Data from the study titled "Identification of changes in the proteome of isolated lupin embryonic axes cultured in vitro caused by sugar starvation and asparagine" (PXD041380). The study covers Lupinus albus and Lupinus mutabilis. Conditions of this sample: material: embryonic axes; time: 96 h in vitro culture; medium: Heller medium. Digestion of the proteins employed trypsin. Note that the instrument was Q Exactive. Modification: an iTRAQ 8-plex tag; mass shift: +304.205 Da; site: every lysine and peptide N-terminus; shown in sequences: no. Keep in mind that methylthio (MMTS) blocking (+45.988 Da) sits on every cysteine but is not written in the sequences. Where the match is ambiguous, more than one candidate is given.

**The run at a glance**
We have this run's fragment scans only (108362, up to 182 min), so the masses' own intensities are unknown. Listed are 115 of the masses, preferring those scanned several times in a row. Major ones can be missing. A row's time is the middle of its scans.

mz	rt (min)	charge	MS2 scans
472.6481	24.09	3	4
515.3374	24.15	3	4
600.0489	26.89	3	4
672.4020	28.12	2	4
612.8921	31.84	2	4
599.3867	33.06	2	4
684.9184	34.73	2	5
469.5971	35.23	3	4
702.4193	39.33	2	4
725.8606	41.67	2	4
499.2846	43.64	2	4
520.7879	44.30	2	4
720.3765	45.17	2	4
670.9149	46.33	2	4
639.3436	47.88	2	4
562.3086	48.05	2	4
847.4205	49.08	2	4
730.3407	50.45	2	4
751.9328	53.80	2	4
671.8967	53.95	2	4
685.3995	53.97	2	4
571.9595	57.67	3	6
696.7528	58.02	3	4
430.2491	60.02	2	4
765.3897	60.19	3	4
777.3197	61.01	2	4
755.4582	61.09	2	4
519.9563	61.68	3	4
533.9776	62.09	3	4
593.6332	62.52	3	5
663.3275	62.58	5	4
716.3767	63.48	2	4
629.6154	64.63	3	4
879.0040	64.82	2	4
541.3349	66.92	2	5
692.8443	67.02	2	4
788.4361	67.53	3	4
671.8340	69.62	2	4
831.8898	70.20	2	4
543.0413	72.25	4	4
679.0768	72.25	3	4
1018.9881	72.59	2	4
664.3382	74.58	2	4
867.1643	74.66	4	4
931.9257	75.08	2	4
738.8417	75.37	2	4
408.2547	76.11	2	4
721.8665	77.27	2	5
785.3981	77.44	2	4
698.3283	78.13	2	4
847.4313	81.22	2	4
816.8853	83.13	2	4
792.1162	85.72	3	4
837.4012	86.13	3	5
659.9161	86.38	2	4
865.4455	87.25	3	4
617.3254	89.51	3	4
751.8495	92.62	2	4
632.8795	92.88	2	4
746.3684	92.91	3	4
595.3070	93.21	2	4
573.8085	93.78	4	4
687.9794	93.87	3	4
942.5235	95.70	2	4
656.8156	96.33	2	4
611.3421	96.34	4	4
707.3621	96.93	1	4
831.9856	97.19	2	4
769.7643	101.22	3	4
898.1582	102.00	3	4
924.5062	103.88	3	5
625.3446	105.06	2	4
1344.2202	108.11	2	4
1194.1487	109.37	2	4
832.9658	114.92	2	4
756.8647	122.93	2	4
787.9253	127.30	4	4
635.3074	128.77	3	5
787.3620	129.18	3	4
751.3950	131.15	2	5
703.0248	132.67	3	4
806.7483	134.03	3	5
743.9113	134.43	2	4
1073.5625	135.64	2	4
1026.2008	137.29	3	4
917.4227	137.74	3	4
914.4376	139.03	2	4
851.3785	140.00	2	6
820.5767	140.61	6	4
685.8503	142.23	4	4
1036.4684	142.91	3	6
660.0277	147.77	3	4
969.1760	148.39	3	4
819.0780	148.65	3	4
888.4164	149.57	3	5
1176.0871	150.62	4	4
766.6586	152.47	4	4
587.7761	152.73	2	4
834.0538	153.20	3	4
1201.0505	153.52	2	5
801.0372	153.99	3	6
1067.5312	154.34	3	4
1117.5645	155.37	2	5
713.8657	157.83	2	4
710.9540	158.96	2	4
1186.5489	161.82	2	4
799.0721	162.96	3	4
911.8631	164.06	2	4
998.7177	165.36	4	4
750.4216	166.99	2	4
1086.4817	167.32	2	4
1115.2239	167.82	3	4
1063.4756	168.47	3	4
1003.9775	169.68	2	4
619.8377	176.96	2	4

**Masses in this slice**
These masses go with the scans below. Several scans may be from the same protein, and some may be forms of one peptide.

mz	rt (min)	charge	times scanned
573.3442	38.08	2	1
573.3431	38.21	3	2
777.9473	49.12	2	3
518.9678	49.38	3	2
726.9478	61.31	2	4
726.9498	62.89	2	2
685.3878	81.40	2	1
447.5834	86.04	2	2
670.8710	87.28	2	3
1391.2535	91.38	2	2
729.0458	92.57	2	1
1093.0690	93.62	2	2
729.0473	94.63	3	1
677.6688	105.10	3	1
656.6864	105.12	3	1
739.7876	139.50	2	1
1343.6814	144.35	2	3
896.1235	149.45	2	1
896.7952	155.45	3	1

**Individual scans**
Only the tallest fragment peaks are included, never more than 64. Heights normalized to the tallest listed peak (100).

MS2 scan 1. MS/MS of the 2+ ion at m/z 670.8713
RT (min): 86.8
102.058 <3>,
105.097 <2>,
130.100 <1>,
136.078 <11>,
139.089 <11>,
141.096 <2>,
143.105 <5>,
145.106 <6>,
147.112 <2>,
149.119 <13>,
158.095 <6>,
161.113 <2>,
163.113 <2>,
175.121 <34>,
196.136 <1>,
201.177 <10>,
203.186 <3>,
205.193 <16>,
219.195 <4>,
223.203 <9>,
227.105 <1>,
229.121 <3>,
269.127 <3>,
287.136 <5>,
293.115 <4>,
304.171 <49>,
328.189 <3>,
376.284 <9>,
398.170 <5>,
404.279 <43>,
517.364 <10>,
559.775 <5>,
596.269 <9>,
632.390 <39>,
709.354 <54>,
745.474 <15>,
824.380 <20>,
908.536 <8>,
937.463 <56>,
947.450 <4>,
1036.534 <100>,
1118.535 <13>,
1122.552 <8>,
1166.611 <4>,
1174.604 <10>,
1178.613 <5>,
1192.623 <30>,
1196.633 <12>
Explained peaks: 175.12 (y1 +R); 596.27 (y4 +YEE); 709.35 (y5 +I); 824.38 (y6 +D); 937.46 (y7 +L); 404.28 (b1 +V); 517.36 (b2 +L); 632.39 (b3 +D); 745.47 (b4 +I); 908.54 (b5 +Y); 1166.61 (b7 +EE); 158.10 (y1-NH3); 287.14 (y2-NH3); 376.28 (a1); 293.12 (YE internal); 136.08 (imm Y)
Best match: VLDIYEER [0.99]
Protein: glutathione transferase (Lalb_Chr15g0081631, A0A6A5PD15, Lupinus albus)

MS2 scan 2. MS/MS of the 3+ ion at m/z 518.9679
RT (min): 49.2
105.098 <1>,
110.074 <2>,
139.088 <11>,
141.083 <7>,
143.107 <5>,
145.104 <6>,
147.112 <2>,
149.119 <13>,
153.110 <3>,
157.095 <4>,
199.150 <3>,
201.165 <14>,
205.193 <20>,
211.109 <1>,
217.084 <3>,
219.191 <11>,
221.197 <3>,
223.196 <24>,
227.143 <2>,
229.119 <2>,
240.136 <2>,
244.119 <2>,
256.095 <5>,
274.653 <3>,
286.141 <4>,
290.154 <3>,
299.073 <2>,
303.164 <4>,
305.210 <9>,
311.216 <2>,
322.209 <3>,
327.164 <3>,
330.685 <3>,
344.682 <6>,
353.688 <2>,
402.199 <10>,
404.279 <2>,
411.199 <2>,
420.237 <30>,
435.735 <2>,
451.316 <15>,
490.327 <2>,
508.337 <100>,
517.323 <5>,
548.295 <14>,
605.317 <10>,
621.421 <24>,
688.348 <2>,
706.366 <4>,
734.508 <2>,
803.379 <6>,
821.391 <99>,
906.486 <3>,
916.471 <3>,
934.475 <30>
Explained peaks: 451.32 (y1 +K); 508.34 (y2 +G); 621.42 (y3 +L); 311.22 (y3 2+); 734.51 (y4 +L); 420.24 (b1 +D); 548.30 (b2 +Q); 605.32 (b3 +G); 706.37 (b4 +T); 821.39 (b5 +D); 934.48 (b6 +L); 490.33 (y2-H2O); 688.35 (b4-H2O); 803.38 (b5-H2O); 916.47 (b6-H2O); 906.49 (a6); 229.12 (DL internal); 305.21 (intact tag)
Best match: DQGTDLLGK [0.99]
Protein: glutathione transferase (Lalb_Chr15g0081631, A0A6A5PD15, Lupinus albus)

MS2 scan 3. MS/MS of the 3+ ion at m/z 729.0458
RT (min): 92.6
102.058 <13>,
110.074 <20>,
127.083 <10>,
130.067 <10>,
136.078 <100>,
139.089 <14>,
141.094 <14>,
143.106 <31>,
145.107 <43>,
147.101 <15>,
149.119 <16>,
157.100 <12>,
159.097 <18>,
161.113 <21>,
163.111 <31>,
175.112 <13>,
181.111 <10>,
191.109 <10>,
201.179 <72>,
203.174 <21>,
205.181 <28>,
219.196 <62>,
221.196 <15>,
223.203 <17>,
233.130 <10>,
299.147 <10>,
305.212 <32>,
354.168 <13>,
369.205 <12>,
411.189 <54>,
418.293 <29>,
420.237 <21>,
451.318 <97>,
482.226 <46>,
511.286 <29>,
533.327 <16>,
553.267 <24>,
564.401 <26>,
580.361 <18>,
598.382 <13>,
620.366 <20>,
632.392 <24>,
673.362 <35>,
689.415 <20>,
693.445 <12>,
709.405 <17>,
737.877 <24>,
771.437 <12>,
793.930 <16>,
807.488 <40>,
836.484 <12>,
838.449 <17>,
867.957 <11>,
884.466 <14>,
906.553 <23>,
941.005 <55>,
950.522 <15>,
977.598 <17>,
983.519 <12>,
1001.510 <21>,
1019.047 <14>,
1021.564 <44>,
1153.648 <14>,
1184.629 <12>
Explained peaks: 451.32 (y1 +K); 580.36 (y2 +E); 709.41 (y3 +E); 838.45 (y4 +E); 1001.51 (y5 +Y); 420.24 (b1 +D); 533.33 (b2 +I); 632.39 (b3 +V); 689.42 (b4 +G); 836.48 (b5 +F); 950.52 (b6 +N); 1021.56 (b7 +A); 1184.63 (b8 +Y); 136.08 (imm Y); 305.21 (intact tag)
Best match: DIVGFNAYYEEEK [0.99]
Protein: Putative 2,3-dimethylmalate lyase (Lalb_Chr04g0257271, A0A6A4QPM4, Lupinus albus)

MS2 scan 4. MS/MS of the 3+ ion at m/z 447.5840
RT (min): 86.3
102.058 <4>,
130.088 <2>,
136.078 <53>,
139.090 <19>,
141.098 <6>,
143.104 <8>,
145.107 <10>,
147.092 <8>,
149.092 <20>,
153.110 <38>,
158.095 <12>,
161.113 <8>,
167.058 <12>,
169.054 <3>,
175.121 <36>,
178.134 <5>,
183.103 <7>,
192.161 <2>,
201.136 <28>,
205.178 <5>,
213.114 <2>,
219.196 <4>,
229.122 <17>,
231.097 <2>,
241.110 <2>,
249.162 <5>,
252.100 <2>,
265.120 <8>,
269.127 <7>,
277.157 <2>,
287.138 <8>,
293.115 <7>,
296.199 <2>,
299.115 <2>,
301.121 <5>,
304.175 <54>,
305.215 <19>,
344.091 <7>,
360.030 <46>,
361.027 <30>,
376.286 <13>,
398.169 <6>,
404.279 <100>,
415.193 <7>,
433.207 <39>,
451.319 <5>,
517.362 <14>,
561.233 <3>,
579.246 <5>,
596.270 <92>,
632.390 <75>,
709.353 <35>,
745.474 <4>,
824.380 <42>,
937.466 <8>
The same neutral mass as scan 1, in a different charge state and at about the same time. The peaks in common include scan 1's b2, b3, b4, y1, y4, y5, y6 and y7.
Explained peaks: 175.12 (y1 +R); 433.21 (y3 +EE); 596.27 (y4 +Y); 709.35 (y5 +I); 824.38 (y6 +D); 937.47 (y7 +L); 404.28 (b1 +V); 517.36 (b2 +L); 632.39 (b3 +D); 745.47 (b4 +I); 158.10 (y1-NH3); 287.14 (y2-NH3); 415.19 (y3-H2O); 579.25 (y4-NH3); 376.29 (a1); 249.16 (IY-CO internal); 265.12 (YE-CO internal); 277.16 (IY internal); 293.12 (YE internal); 136.08 (imm Y); 305.22 (intact tag)
Best match: VLDIYEER [0.99]
Protein: glutathione transferase (Lalb_Chr15g0081631, A0A6A5PD15, Lupinus albus)

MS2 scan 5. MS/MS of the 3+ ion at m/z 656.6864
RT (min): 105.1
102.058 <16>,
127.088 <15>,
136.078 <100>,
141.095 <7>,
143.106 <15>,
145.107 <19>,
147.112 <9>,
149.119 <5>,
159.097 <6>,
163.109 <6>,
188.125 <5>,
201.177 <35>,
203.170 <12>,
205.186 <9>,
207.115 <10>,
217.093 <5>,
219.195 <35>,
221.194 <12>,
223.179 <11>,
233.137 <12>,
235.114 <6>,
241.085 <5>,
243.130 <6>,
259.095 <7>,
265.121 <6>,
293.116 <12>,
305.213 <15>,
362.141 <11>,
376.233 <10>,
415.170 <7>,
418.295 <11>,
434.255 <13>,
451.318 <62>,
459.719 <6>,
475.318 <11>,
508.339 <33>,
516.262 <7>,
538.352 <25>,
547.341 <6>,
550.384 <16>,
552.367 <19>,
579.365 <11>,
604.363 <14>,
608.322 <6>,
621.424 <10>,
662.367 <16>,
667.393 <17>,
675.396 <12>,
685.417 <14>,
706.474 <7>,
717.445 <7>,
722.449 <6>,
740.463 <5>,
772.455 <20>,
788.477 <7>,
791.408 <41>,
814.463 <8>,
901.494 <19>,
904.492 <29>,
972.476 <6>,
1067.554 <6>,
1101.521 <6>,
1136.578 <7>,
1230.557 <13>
Explained peaks: 451.32 (y1 +K); 552.37 (y2 +T); 667.39 (y3 +D); 814.46 (y4 +F); 901.49 (y5 +S); 434.26 (b1 +E); 547.34 (b2 +L); 662.37 (b3 +N[Deamidated]); 791.41 (b4 +E); 904.49 (b5 +L); 1067.55 (b6 +Y); 1136.58 (b7-H2O); 136.08 (imm Y); 305.21 (intact tag)
Best match: ELN[Deamidated]ELYSFDTK [0.99]
Protein: Putative kelch-type beta propeller (Lalb_Chr10g0098111, A0A6A5NNN4, Lupinus albus)

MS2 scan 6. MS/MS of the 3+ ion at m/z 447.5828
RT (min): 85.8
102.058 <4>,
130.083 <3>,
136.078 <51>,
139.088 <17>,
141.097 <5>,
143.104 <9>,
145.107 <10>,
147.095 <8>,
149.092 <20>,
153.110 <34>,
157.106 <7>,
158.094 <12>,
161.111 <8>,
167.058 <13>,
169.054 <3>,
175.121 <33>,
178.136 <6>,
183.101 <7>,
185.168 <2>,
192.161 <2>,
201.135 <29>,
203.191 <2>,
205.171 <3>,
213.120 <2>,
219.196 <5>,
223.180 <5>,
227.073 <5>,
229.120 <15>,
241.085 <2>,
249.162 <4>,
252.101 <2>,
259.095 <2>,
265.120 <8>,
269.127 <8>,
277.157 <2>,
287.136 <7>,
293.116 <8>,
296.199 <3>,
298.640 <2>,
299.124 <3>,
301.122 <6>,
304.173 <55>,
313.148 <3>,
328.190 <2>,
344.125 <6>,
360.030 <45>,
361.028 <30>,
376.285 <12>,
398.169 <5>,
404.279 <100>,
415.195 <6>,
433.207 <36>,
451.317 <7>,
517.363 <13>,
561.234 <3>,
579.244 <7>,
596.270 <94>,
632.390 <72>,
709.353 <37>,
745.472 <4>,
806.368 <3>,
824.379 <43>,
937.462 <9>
The same neutral mass as scan 1, at another charge. Shared peaks include scan 1's b2, b3, b4, y1, y4, y5, y6 and y7.
Explained peaks: 175.12 (y1 +R); 433.21 (y3 +EE); 596.27 (y4 +Y); 298.64 (y4 2+); 709.35 (y5 +I); 824.38 (y6 +D); 937.46 (y7 +L); 404.28 (b1 +V); 517.36 (b2 +L); 632.39 (b3 +D); 745.47 (b4 +I); 158.09 (y1-NH3); 287.14 (y2-NH3); 415.20 (y3-H2O); 579.24 (y4-NH3); 806.37 (y6-H2O); 376.29 (a1); 229.12 (LD internal); 249.16 (IY-CO internal); 259.10 (EE internal); 265.12 (YE-CO internal); 277.16 (IY internal); 293.12 (YE internal); 136.08 (imm Y)
Best match: VLDIYEER [0.99]
Protein: glutathione transferase (Lalb_Chr15g0081631, A0A6A5PD15, Lupinus albus)

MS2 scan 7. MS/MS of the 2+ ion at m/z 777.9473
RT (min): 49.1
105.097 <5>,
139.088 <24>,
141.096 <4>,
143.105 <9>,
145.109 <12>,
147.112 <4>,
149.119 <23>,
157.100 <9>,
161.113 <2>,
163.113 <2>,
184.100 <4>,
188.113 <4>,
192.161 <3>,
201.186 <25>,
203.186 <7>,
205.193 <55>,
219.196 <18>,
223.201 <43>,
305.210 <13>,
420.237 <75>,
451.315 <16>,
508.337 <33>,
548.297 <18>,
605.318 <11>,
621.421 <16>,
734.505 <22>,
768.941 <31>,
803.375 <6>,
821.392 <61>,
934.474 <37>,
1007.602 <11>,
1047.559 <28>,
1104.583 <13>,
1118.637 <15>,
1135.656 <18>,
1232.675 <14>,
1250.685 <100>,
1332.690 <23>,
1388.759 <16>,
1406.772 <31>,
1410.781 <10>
The same neutral mass as scan 2, in a different charge state and at about the same time. Shared peaks include that scan's b2, b3, b5, b6, y1, y2, y3 and y4.
Explained peaks: 451.32 (y1 +K); 508.34 (y2 +G); 621.42 (y3 +L); 734.51 (y4 +L); 1007.60 (y7 +GTD); 1135.66 (y8 +Q); 420.24 (b1 +D); 548.30 (b2 +Q); 605.32 (b3 +G); 821.39 (b5 +TD); 934.47 (b6 +L); 1047.56 (b7 +L); 1104.58 (b8 +G); 1118.64 (y8-NH3); 803.38 (b5-H2O); 768.94 (parent-H2O 2+); 305.21 (intact tag)
Best match: DQGTDLLGK [0.99]
Protein: glutathione transferase (Lalb_Chr15g0081631, A0A6A5PD15, Lupinus albus)

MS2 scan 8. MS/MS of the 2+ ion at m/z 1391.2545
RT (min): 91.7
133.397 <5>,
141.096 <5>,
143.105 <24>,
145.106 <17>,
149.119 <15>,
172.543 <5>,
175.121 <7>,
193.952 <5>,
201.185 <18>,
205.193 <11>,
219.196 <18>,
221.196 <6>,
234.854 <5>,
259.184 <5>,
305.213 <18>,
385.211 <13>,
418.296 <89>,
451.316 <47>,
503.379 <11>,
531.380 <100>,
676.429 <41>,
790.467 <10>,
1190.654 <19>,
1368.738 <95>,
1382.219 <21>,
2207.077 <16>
Explained peaks: -
Best match: unknown

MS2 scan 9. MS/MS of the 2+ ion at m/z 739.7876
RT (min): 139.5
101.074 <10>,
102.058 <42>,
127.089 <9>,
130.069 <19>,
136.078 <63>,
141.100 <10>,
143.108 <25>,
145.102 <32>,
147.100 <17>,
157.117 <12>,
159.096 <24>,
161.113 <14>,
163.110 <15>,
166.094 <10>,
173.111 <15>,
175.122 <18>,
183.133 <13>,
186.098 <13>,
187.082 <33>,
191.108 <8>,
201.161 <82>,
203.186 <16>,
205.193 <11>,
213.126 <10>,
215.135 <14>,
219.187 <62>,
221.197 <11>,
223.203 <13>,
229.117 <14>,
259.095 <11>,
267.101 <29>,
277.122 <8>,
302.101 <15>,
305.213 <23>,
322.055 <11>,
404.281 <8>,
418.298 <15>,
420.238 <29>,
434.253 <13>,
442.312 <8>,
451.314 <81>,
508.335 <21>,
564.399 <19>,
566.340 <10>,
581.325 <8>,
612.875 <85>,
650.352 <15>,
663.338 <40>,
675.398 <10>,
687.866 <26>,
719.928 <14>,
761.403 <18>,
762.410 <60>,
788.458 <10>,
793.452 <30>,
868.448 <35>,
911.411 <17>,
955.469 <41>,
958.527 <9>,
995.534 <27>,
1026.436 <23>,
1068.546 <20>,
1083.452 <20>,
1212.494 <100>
Explained peaks: 420.24 (b1 +D); 663.34 (b3 +GW); 762.41 (b4 +V); 911.41 (b5 +C); 1026.44 (b6 +D); 1083.45 (b7 +G); 1212.49 (b8 +E); 305.21 (intact tag)
Best match: DGWVCDGEVC [0.99]
Protein: protein-disulfide reductase (Lalb_Chr16g0392381, A0A6A4NWK1, Lupinus albus)

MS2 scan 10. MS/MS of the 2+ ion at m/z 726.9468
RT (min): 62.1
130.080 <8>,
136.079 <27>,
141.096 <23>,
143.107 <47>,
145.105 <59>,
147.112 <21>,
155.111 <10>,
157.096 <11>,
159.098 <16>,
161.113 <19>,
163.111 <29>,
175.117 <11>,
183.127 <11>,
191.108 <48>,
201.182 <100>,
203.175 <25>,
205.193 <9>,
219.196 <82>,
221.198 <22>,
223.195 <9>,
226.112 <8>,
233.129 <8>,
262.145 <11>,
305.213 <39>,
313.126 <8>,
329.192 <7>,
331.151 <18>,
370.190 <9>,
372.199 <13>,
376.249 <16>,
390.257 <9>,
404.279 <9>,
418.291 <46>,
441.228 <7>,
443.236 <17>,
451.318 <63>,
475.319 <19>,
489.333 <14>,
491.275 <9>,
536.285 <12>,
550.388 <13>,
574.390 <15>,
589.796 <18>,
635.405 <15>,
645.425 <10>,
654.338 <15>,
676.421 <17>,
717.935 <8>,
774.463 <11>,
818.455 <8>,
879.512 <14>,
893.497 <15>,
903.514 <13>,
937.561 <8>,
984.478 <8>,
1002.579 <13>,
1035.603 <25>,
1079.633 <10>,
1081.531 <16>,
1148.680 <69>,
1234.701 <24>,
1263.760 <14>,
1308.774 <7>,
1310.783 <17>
Explained peaks: 451.32 (y1 +K); 550.39 (y2 +V); 879.51 (y5 +AEE); 1035.60 (y7 +GV); 475.32 (b2 +LG); 574.39 (b3 +V); 645.43 (b4 +A); 774.46 (b5 +E); 903.51 (b6 +E); 1002.58 (b7 +V); 717.94 (parent-H2O 2+); 305.21 (intact tag)
Best match: LGVAEEVK [0.99]
Protein: Putative ligase (Lalb_Chr11g0065541, A0A6A4PQK2, Lupinus albus)

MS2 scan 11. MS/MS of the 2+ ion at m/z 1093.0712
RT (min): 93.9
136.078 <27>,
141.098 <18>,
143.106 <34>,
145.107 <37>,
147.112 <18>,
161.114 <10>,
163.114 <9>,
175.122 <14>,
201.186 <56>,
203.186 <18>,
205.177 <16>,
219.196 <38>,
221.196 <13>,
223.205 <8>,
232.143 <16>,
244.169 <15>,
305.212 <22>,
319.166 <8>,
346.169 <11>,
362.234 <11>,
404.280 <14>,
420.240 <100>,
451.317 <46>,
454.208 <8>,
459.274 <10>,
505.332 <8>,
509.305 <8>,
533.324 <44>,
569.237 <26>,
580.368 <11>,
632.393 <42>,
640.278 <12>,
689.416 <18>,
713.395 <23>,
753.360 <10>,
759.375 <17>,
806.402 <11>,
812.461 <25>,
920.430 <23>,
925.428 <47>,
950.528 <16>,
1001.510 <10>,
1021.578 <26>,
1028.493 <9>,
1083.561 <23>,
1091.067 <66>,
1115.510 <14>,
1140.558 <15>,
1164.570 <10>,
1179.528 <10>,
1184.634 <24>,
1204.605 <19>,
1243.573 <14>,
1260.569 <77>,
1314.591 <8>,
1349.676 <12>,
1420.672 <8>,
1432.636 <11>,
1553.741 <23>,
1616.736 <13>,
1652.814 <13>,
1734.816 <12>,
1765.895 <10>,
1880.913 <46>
The same neutral mass as scan 3, in a different charge state. Shared peaks include scan 3's b3, b4, b6, b7, b8, y1, y2 and y5.
Explained peaks: 451.32 (y1 +K); 580.37 (y2 +E); 1001.51 (y5 +YEE); 1164.57 (y6 +Y); 1553.74 (y10); 1652.81 (y11 +V); 1765.90 (y12 +I); 420.24 (b1 +D); 533.32 (b2 +I); 632.39 (b3 +V); 689.42 (b4 +G); 950.53 (b6 +FN); 1021.58 (b7 +A); 1184.63 (b8 +Y); 1734.82 (b12); 505.33 (a2); 136.08 (imm Y); 305.21 (intact tag)
Best match: DIVGFNAYYEEEK [0.99]
Protein: Putative 2,3-dimethylmalate lyase (Lalb_Chr04g0257271, A0A6A4QPM4, Lupinus albus)

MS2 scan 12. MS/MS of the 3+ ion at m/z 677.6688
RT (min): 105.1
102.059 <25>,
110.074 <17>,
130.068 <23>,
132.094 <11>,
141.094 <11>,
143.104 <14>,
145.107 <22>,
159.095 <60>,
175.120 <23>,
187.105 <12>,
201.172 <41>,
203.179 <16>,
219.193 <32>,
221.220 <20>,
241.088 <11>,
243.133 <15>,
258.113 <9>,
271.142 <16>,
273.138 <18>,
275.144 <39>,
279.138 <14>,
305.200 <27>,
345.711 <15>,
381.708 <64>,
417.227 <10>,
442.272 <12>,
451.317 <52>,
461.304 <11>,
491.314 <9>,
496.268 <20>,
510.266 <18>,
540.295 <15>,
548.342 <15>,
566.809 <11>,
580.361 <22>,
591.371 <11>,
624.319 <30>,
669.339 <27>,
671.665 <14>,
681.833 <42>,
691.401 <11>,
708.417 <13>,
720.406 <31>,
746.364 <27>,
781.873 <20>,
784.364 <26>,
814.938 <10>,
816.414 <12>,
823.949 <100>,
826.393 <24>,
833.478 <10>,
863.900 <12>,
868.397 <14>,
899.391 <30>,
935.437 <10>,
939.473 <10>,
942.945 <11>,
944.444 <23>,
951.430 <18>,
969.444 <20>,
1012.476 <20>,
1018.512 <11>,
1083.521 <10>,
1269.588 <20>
Explained peaks: 175.12 (y1 +R); 540.30 (y4 +AFF); 669.34 (y5 +E); 784.36 (y6 +D); 899.39 (y7 +D); 1012.48 (y8 +L); 1269.59 (y10 +AW); 381.71 (b4 2+); 417.23 (b5 2+ +A); 510.27 (b6 2+ +W); 566.81 (b7 2+ +L); 624.32 (b8 2+ +D); 681.83 (b9 2+ +D); 746.36 (b10 2+ +E); 781.87 (b11 2+ +A); 816.41 (b5-NH3); 671.67 (parent-H2O 3+); 159.10 (imm W)
Best match: GREDAWLDDEAFFR [0.99]
Protein: Putative ligase (Lalb_Chr11g0065541, A0A6A4PQK2, Lupinus albus)

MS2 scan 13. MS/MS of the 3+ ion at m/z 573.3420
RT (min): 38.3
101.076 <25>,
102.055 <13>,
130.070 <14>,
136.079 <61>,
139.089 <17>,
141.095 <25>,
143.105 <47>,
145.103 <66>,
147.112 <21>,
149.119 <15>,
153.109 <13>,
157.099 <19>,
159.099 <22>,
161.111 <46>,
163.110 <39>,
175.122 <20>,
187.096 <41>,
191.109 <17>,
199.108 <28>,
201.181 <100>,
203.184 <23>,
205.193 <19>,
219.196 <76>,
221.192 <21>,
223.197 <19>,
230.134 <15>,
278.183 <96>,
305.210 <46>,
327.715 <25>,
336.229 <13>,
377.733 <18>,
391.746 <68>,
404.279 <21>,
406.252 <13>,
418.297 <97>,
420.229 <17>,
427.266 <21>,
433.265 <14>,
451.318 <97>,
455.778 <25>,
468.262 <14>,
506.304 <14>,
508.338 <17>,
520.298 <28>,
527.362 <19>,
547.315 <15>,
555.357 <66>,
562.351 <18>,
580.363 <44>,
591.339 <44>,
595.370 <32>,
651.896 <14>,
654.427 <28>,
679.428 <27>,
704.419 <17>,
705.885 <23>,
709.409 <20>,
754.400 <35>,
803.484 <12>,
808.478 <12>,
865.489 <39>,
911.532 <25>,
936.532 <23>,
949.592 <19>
Explained peaks: 451.32 (y1 +K); 580.36 (y2 +E); 679.43 (y3 +V); 808.48 (y4 +E); 865.49 (y5 +G); 936.53 (y6 +A); 418.30 (b1 +L); 555.36 (b2 +H); 278.18 (b2 2+); 654.43 (b3 +V); 327.72 (b3 2+); 391.75 (b4 2+ +Q); 427.27 (b5 2+ +A); 455.78 (b6 2+ +G); 520.30 (b7 2+ +E); 562.35 (y2-H2O); 527.36 (a2); 102.06 (imm E)
Best match: LHVQAGEVEK [0.99]
Protein: Putative pentatricopeptide (Lalb_Chr14g0365771, A0A6A4PEH4, Lupinus albus)

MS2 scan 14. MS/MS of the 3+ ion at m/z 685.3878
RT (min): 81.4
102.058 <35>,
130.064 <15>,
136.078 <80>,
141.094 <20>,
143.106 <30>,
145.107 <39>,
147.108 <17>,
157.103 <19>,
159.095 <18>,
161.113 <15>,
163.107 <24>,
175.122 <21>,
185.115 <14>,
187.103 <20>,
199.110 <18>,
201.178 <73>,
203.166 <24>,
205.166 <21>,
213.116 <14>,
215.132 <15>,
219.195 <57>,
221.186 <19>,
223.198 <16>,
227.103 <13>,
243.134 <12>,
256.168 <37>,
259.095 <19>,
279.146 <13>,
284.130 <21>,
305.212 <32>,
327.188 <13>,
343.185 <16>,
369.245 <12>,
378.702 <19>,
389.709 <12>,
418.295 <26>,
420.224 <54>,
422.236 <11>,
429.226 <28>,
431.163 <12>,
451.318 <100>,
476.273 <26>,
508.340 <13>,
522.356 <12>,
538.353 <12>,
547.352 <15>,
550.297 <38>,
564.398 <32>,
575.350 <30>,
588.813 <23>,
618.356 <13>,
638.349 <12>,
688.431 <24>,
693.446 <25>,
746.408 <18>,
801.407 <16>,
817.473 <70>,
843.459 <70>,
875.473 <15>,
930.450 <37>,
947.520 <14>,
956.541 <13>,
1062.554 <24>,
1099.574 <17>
Explained peaks: 451.32 (y1 +K); 564.40 (y2 +I); 693.45 (y3 +E); 476.27 (b2 +GN); 575.35 (b3 +V); 688.43 (b4 +L); 817.47 (b5 +E); 547.35 (a3); 305.21 (intact tag)
Best match: GNVLEPEGM[Oxidation]IEIK isolated at M+1 [0.98]
Protein: Putative ligase (Lalb_Chr11g0065541, A0A6A4PQK2, Lupinus albus)

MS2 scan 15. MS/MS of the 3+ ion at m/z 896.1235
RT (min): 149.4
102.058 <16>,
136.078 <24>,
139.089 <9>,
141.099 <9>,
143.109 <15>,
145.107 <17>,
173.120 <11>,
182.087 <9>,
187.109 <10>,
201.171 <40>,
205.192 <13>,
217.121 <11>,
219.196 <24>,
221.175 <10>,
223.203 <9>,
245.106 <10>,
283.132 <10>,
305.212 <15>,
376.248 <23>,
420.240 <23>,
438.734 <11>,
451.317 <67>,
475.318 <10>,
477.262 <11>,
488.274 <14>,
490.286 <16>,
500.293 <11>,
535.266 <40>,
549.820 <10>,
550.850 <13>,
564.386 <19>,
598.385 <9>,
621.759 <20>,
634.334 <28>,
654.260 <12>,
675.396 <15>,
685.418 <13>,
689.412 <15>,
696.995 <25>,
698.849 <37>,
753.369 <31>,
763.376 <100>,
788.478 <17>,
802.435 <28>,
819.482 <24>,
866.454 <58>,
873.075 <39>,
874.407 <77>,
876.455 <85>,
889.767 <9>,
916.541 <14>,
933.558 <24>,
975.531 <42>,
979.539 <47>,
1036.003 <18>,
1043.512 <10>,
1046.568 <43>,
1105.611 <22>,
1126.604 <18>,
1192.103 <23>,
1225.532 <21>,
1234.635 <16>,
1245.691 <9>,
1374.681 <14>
Explained peaks: 451.32 (y1 +K); 598.39 (y2 +F); 685.42 (y3 +S); 477.26 (b2 +GD); 753.37 (b4 +FE); 866.45 (b5 +I); 979.54 (b6 +I); 1126.60 (b7 +F); 305.21 (intact tag)
Best match: GDFEIIFVTADEDDESFK isolated at M+1 [0.90]
Protein: protein-disulfide reductase (Lalb_Chr16g0392381, A0A6A4NWK1, Lupinus albus)

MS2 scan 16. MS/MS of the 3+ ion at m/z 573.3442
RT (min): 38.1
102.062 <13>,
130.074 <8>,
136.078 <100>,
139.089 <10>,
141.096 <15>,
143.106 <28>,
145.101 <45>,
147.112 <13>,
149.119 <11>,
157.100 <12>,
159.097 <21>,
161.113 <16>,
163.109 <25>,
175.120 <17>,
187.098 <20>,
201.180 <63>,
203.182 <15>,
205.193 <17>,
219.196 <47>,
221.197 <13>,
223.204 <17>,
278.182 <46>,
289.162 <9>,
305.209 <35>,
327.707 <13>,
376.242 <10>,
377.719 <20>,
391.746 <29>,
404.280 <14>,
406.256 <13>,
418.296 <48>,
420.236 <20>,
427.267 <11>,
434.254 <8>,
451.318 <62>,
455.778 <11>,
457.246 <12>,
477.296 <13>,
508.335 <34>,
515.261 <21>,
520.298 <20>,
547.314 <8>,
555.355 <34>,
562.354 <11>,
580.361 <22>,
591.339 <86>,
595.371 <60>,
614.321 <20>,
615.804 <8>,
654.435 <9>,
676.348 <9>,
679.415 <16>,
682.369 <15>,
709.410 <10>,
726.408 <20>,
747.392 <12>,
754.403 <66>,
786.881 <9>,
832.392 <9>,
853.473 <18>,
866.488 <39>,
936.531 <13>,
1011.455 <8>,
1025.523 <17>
The same precursor as scan 13 and at about the same time. Shared peaks include scan 13's b3, b4 2+, b5 2+, b6 2+, b7 2+, y1, y2 and y6.
Explained peaks: 451.32 (y1 +K); 580.36 (y2 +E); 936.53 (y6); 418.30 (b1 +L); 555.36 (b2 +H); 278.18 (b2 2+); 654.44 (b3 +V); 391.75 (b4 2+ +Q); 427.27 (b5 2+ +A); 455.78 (b6 2+ +G); 520.30 (b7 2+ +E); 562.35 (y2-H2O)
Best match: LHVQAGEVEK [0.90]
Protein: Putative pentatricopeptide (Lalb_Chr14g0365771, A0A6A4PEH4, Lupinus albus)

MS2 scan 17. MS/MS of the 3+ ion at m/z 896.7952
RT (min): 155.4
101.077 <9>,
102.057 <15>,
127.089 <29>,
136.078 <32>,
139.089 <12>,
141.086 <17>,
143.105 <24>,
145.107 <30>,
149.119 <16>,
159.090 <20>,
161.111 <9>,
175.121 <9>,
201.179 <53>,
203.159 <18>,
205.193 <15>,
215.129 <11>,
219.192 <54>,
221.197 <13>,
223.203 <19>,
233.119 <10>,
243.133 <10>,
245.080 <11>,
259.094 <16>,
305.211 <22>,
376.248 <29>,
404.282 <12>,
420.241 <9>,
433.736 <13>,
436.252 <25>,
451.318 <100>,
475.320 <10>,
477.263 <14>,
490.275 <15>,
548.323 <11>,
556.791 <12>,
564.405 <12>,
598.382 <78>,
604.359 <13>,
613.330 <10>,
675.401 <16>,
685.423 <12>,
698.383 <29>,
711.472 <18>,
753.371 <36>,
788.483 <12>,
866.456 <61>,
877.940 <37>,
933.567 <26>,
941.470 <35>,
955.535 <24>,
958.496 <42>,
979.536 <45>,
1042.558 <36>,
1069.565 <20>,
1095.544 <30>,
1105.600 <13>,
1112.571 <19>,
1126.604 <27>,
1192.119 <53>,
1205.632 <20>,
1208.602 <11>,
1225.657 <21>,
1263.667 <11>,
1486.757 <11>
Explained peaks: 451.32 (y1 +K); 598.38 (y2 +F); 685.42 (y3 +S); 477.26 (b2 +GD); 753.37 (b4 +FE); 866.46 (b5 +I); 979.54 (b6 +I); 1126.60 (b7 +F); 1225.66 (b8 +V); 305.21 (intact tag)
Best match: GDFEIIFVTADEDDESFK isolated at M+3 [0.90]
Protein: protein-disulfide reductase (Lalb_Chr16g0392381, A0A6A4NWK1, Lupinus albus)

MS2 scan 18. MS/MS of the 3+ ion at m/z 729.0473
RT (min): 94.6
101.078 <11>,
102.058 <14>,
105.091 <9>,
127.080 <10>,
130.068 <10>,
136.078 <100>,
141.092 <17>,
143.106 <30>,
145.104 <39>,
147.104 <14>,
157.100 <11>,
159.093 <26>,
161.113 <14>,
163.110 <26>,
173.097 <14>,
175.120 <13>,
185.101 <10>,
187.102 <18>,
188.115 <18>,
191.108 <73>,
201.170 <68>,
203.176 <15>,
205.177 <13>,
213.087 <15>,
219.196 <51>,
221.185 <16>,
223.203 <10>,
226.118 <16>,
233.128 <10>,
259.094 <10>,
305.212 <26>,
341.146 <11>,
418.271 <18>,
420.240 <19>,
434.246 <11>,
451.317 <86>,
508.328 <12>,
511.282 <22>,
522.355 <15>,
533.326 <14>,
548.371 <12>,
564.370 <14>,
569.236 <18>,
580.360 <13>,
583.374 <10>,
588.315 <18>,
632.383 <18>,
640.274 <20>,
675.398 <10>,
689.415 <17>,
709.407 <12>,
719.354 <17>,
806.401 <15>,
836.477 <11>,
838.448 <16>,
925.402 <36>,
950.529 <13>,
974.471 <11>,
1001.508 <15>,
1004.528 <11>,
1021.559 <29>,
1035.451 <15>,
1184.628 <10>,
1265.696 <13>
The same precursor as scan 3, but 2 min later. Shared peaks include scan 3's b6, b7, b8, y1, y2, y3, y4 and y5.
Explained peaks: 451.32 (y1 +K); 580.36 (y2 +E); 709.41 (y3 +E); 838.45 (y4 +E); 1001.51 (y5 +Y); 420.24 (b1 +D); 533.33 (b2 +I); 632.38 (b3 +V); 689.42 (b4 +G); 836.48 (b5 +F); 950.53 (b6 +N); 1021.56 (b7 +A); 1184.63 (b8 +Y); 1004.53 (b7-NH3); 136.08 (imm Y); 305.21 (intact tag)
Best match: DIVGFNAYYEEEK [0.99]
Protein: Putative 2,3-dimethylmalate lyase (Lalb_Chr04g0257271, A0A6A4QPM4, Lupinus albus)

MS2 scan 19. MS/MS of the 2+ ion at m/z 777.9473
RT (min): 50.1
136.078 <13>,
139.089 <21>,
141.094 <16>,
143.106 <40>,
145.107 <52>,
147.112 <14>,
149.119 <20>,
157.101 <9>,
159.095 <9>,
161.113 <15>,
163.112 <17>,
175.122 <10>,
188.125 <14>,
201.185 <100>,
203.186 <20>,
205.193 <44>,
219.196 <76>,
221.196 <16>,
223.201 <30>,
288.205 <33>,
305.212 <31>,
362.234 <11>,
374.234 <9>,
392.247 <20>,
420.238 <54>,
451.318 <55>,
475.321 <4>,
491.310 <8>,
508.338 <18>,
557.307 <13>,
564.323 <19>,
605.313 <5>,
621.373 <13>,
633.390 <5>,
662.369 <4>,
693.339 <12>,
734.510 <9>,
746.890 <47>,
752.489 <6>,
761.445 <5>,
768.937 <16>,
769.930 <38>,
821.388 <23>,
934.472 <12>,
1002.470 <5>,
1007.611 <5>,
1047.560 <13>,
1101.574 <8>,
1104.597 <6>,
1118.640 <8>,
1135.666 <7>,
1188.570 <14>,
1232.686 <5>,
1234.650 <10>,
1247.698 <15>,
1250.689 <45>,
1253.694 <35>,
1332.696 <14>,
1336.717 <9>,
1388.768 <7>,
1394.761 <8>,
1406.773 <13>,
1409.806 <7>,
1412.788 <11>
Same precursor as scan 7. Recurring here: scan 7's b6, b7, b8, y1, y2, y4, y7 and y8.
Explained peaks: 451.32 (y1 +K); 508.34 (y2 +G); 734.51 (y4 +LL); 1007.61 (y7 +GTD); 1135.67 (y8 +Q); 420.24 (b1 +D); 605.31 (b3 +QG); 821.39 (b5 +TD); 934.47 (b6 +L); 1047.56 (b7 +L); 1104.60 (b8 +G); 491.31 (y2-NH3); 1118.64 (y8-NH3); 392.25 (a1); 768.94 (parent-H2O 2+); 305.21 (intact tag)
Best match: DQGTDLLGK [0.99]
Protein: glutathione transferase (Lalb_Chr15g0081631, A0A6A5PD15, Lupinus albus)

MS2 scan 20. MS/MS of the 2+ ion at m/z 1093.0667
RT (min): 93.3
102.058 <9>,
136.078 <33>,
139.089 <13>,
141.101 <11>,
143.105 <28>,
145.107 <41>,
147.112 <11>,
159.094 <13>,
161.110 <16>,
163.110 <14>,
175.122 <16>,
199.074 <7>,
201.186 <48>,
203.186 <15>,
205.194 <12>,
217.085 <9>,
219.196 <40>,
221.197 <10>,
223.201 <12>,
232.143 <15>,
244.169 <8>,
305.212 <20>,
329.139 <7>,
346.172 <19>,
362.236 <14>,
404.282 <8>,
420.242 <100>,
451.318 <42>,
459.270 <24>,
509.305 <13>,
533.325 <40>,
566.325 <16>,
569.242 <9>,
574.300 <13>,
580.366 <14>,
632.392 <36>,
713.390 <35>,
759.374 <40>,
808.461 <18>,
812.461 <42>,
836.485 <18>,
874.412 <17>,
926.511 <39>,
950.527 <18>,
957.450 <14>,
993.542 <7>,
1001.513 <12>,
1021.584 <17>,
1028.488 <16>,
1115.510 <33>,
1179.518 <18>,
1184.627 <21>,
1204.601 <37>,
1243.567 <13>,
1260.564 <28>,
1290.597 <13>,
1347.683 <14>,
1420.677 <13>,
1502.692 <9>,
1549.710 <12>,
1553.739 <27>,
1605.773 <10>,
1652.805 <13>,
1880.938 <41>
Same neutral mass as scan 18, in a different charge state. Recurring here: scan 18's b2, b3, b5, b6, b8, y1, y2 and y5.
Explained peaks: 451.32 (y1 +K); 580.37 (y2 +E); 1001.51 (y5 +YEE); 1553.74 (y10); 1652.81 (y11 +V); 420.24 (b1 +D); 533.33 (b2 +I); 632.39 (b3 +V); 836.49 (b5 +GF); 950.53 (b6 +N); 1184.63 (b8 +AY); 1347.68 (b9 +Y); 1605.77 (b11 +EE); 136.08 (imm Y); 305.21 (intact tag)
Best match: DIVGFNAYYEEEK [0.99]
Protein: Putative 2,3-dimethylmalate lyase (Lalb_Chr04g0257271, A0A6A4QPM4, Lupinus albus)

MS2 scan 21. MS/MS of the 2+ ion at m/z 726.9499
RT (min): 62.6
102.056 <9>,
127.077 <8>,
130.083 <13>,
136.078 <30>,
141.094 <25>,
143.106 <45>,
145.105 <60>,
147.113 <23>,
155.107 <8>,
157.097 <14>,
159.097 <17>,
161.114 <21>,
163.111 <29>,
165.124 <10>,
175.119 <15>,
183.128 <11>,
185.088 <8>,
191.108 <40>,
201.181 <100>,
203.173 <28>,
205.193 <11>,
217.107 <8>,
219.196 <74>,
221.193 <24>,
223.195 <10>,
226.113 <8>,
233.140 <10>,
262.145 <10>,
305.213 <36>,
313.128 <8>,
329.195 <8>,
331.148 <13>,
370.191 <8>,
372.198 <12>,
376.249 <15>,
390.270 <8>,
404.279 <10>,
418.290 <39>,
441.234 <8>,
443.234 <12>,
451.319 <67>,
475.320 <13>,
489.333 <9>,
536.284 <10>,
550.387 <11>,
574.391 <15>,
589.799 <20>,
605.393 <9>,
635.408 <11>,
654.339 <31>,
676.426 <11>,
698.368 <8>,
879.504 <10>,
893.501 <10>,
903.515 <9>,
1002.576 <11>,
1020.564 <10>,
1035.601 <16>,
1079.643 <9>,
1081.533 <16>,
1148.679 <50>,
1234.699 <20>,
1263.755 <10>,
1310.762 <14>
The same precursor as scan 10. Recurring here: that scan's b2, b3, b6, b7, y1, y2, y5 and y7.
Explained peaks: 451.32 (y1 +K); 550.39 (y2 +V); 879.50 (y5 +AEE); 1035.60 (y7 +GV); 418.29 (b1 +L); 475.32 (b2 +G); 574.39 (b3 +V); 903.52 (b6 +AEE); 1002.58 (b7 +V); 102.06 (imm E); 305.21 (intact tag)
Best match: LGVAEEVK [0.99]
Protein: Putative ligase (Lalb_Chr11g0065541, A0A6A4PQK2, Lupinus albus)

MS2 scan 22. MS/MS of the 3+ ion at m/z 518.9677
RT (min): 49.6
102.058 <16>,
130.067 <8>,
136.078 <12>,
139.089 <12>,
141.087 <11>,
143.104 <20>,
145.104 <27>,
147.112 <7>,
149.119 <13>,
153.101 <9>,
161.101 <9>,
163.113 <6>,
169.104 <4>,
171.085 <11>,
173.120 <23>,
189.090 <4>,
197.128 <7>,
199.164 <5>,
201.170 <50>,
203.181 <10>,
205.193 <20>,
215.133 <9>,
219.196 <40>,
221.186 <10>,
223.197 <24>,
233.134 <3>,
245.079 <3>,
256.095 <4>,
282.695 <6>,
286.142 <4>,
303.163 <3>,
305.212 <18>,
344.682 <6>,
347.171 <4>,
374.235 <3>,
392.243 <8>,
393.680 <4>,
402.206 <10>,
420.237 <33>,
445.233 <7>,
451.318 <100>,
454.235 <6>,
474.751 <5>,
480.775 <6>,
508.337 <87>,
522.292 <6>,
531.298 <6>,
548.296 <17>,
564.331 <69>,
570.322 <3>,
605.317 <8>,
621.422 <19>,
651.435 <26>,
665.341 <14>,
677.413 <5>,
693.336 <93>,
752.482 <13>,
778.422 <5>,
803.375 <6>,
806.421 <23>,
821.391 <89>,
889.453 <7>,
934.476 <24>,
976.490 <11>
The same precursor as scan 2 and at about the same time. Recurring here: scan 2's b1, b2, b3, b5, b6, y1, y2 and y3.
Explained peaks: 451.32 (y1 +K); 508.34 (y2 +G); 621.42 (y3 +L); 420.24 (b1 +D); 548.30 (b2 +Q); 605.32 (b3 +G); 821.39 (b5 +TD); 934.48 (b6 +L); 803.38 (b5-H2O); 392.24 (a1); 305.21 (intact tag)
Best match: DQGTDLLGK [0.99]
Protein: glutathione transferase (Lalb_Chr15g0081631, A0A6A5PD15, Lupinus albus)

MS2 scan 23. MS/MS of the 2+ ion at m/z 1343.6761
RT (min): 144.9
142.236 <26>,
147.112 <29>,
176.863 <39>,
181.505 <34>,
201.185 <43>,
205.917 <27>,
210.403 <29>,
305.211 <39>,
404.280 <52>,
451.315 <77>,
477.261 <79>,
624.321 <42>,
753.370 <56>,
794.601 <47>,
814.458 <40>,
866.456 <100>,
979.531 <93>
Explained peaks: 451.32 (y1 +K); 814.46 (y4 +ESF); 477.26 (b2 +GD); 624.32 (b3 +F); 753.37 (b4 +E); 866.46 (b5 +I); 979.53 (b6 +I); 305.21 (intact tag)
Best match: GDFEIIFVTADEDDESFK isolated at M+1 [0.90]
Protein: protein-disulfide reductase (Lalb_Chr16g0392381, A0A6A4NWK1, Lupinus albus)

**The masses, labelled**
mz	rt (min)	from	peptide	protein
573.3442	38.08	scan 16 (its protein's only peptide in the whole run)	LHVQAGEVEK	Putative pentatricopeptide (A0A6A4PEH4) (rests on one peptide)
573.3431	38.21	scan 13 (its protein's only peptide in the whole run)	LHVQAGEVEK	Putative pentatricopeptide (A0A6A4PEH4) (rests on one peptide)
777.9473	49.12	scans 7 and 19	DQGTDLLGK	glutathione transferase (A0A6A5PD15)
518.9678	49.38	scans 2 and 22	DQGTDLLGK	glutathione transferase (A0A6A5PD15)
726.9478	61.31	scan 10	LGVAEEVK	Putative ligase (A0A6A4PQK2)
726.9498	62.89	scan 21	LGVAEEVK	Putative ligase (A0A6A4PQK2)
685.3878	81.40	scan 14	GNVLEPEGM[Oxidation]IEIK isolated at M+1	Putative ligase (A0A6A4PQK2)
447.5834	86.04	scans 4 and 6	VLDIYEER	glutathione transferase (A0A6A5PD15)
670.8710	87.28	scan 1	VLDIYEER	glutathione transferase (A0A6A5PD15)
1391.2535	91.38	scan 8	unknown	-
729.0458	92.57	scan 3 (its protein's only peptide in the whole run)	DIVGFNAYYEEEK	Putative 2,3-dimethylmalate lyase (A0A6A4QPM4) (rests on one peptide)
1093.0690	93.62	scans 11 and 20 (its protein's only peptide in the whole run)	DIVGFNAYYEEEK	Putative 2,3-dimethylmalate lyase (A0A6A4QPM4) (rests on one peptide)
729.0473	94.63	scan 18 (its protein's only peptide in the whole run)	DIVGFNAYYEEEK	Putative 2,3-dimethylmalate lyase (A0A6A4QPM4) (rests on one peptide)
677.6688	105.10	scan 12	GREDAWLDDEAFFR	Putative ligase (A0A6A4PQK2)
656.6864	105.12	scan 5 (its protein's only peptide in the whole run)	ELN[Deamidated]ELYSFDTK	Putative kelch-type beta propeller (A0A6A5NNN4) (rests on one peptide)
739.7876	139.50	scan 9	DGWVCDGEVC	protein-disulfide reductase (A0A6A4NWK1)
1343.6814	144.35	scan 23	GDFEIIFVTADEDDESFK isolated at M+1	protein-disulfide reductase (A0A6A4NWK1)
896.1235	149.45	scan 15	GDFEIIFVTADEDDESFK isolated at M+1	protein-disulfide reductase (A0A6A4NWK1)
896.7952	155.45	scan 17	GDFEIIFVTADEDDESFK isolated at M+3	protein-disulfide reductase (A0A6A4NWK1)

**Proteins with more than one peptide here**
- Scans 1, 2, 4, 6, 7, 19 and 22: 2 peptides of glutathione transferase (Lalb_Chr15g0081631, A0A6A5PD15, Lupinus albus). These scans cover residues 79-87 and 142-149 of its 215 residues.
- Scans 9, 15, 17 and 23: 2 peptides of protein-disulfide reductase (Lalb_Chr16g0392381, A0A6A4NWK1, Lupinus albus). These scans cover residues 66-83 and 551-560 of its 563 residues.
- Scans 10, 12, 14 and 21: 3 peptides of Putative ligase (Lalb_Chr11g0065541, A0A6A4PQK2, Lupinus albus). These scans cover residues 1644-1651, 2031-2043 and 2180-2193 of its 2258 residues.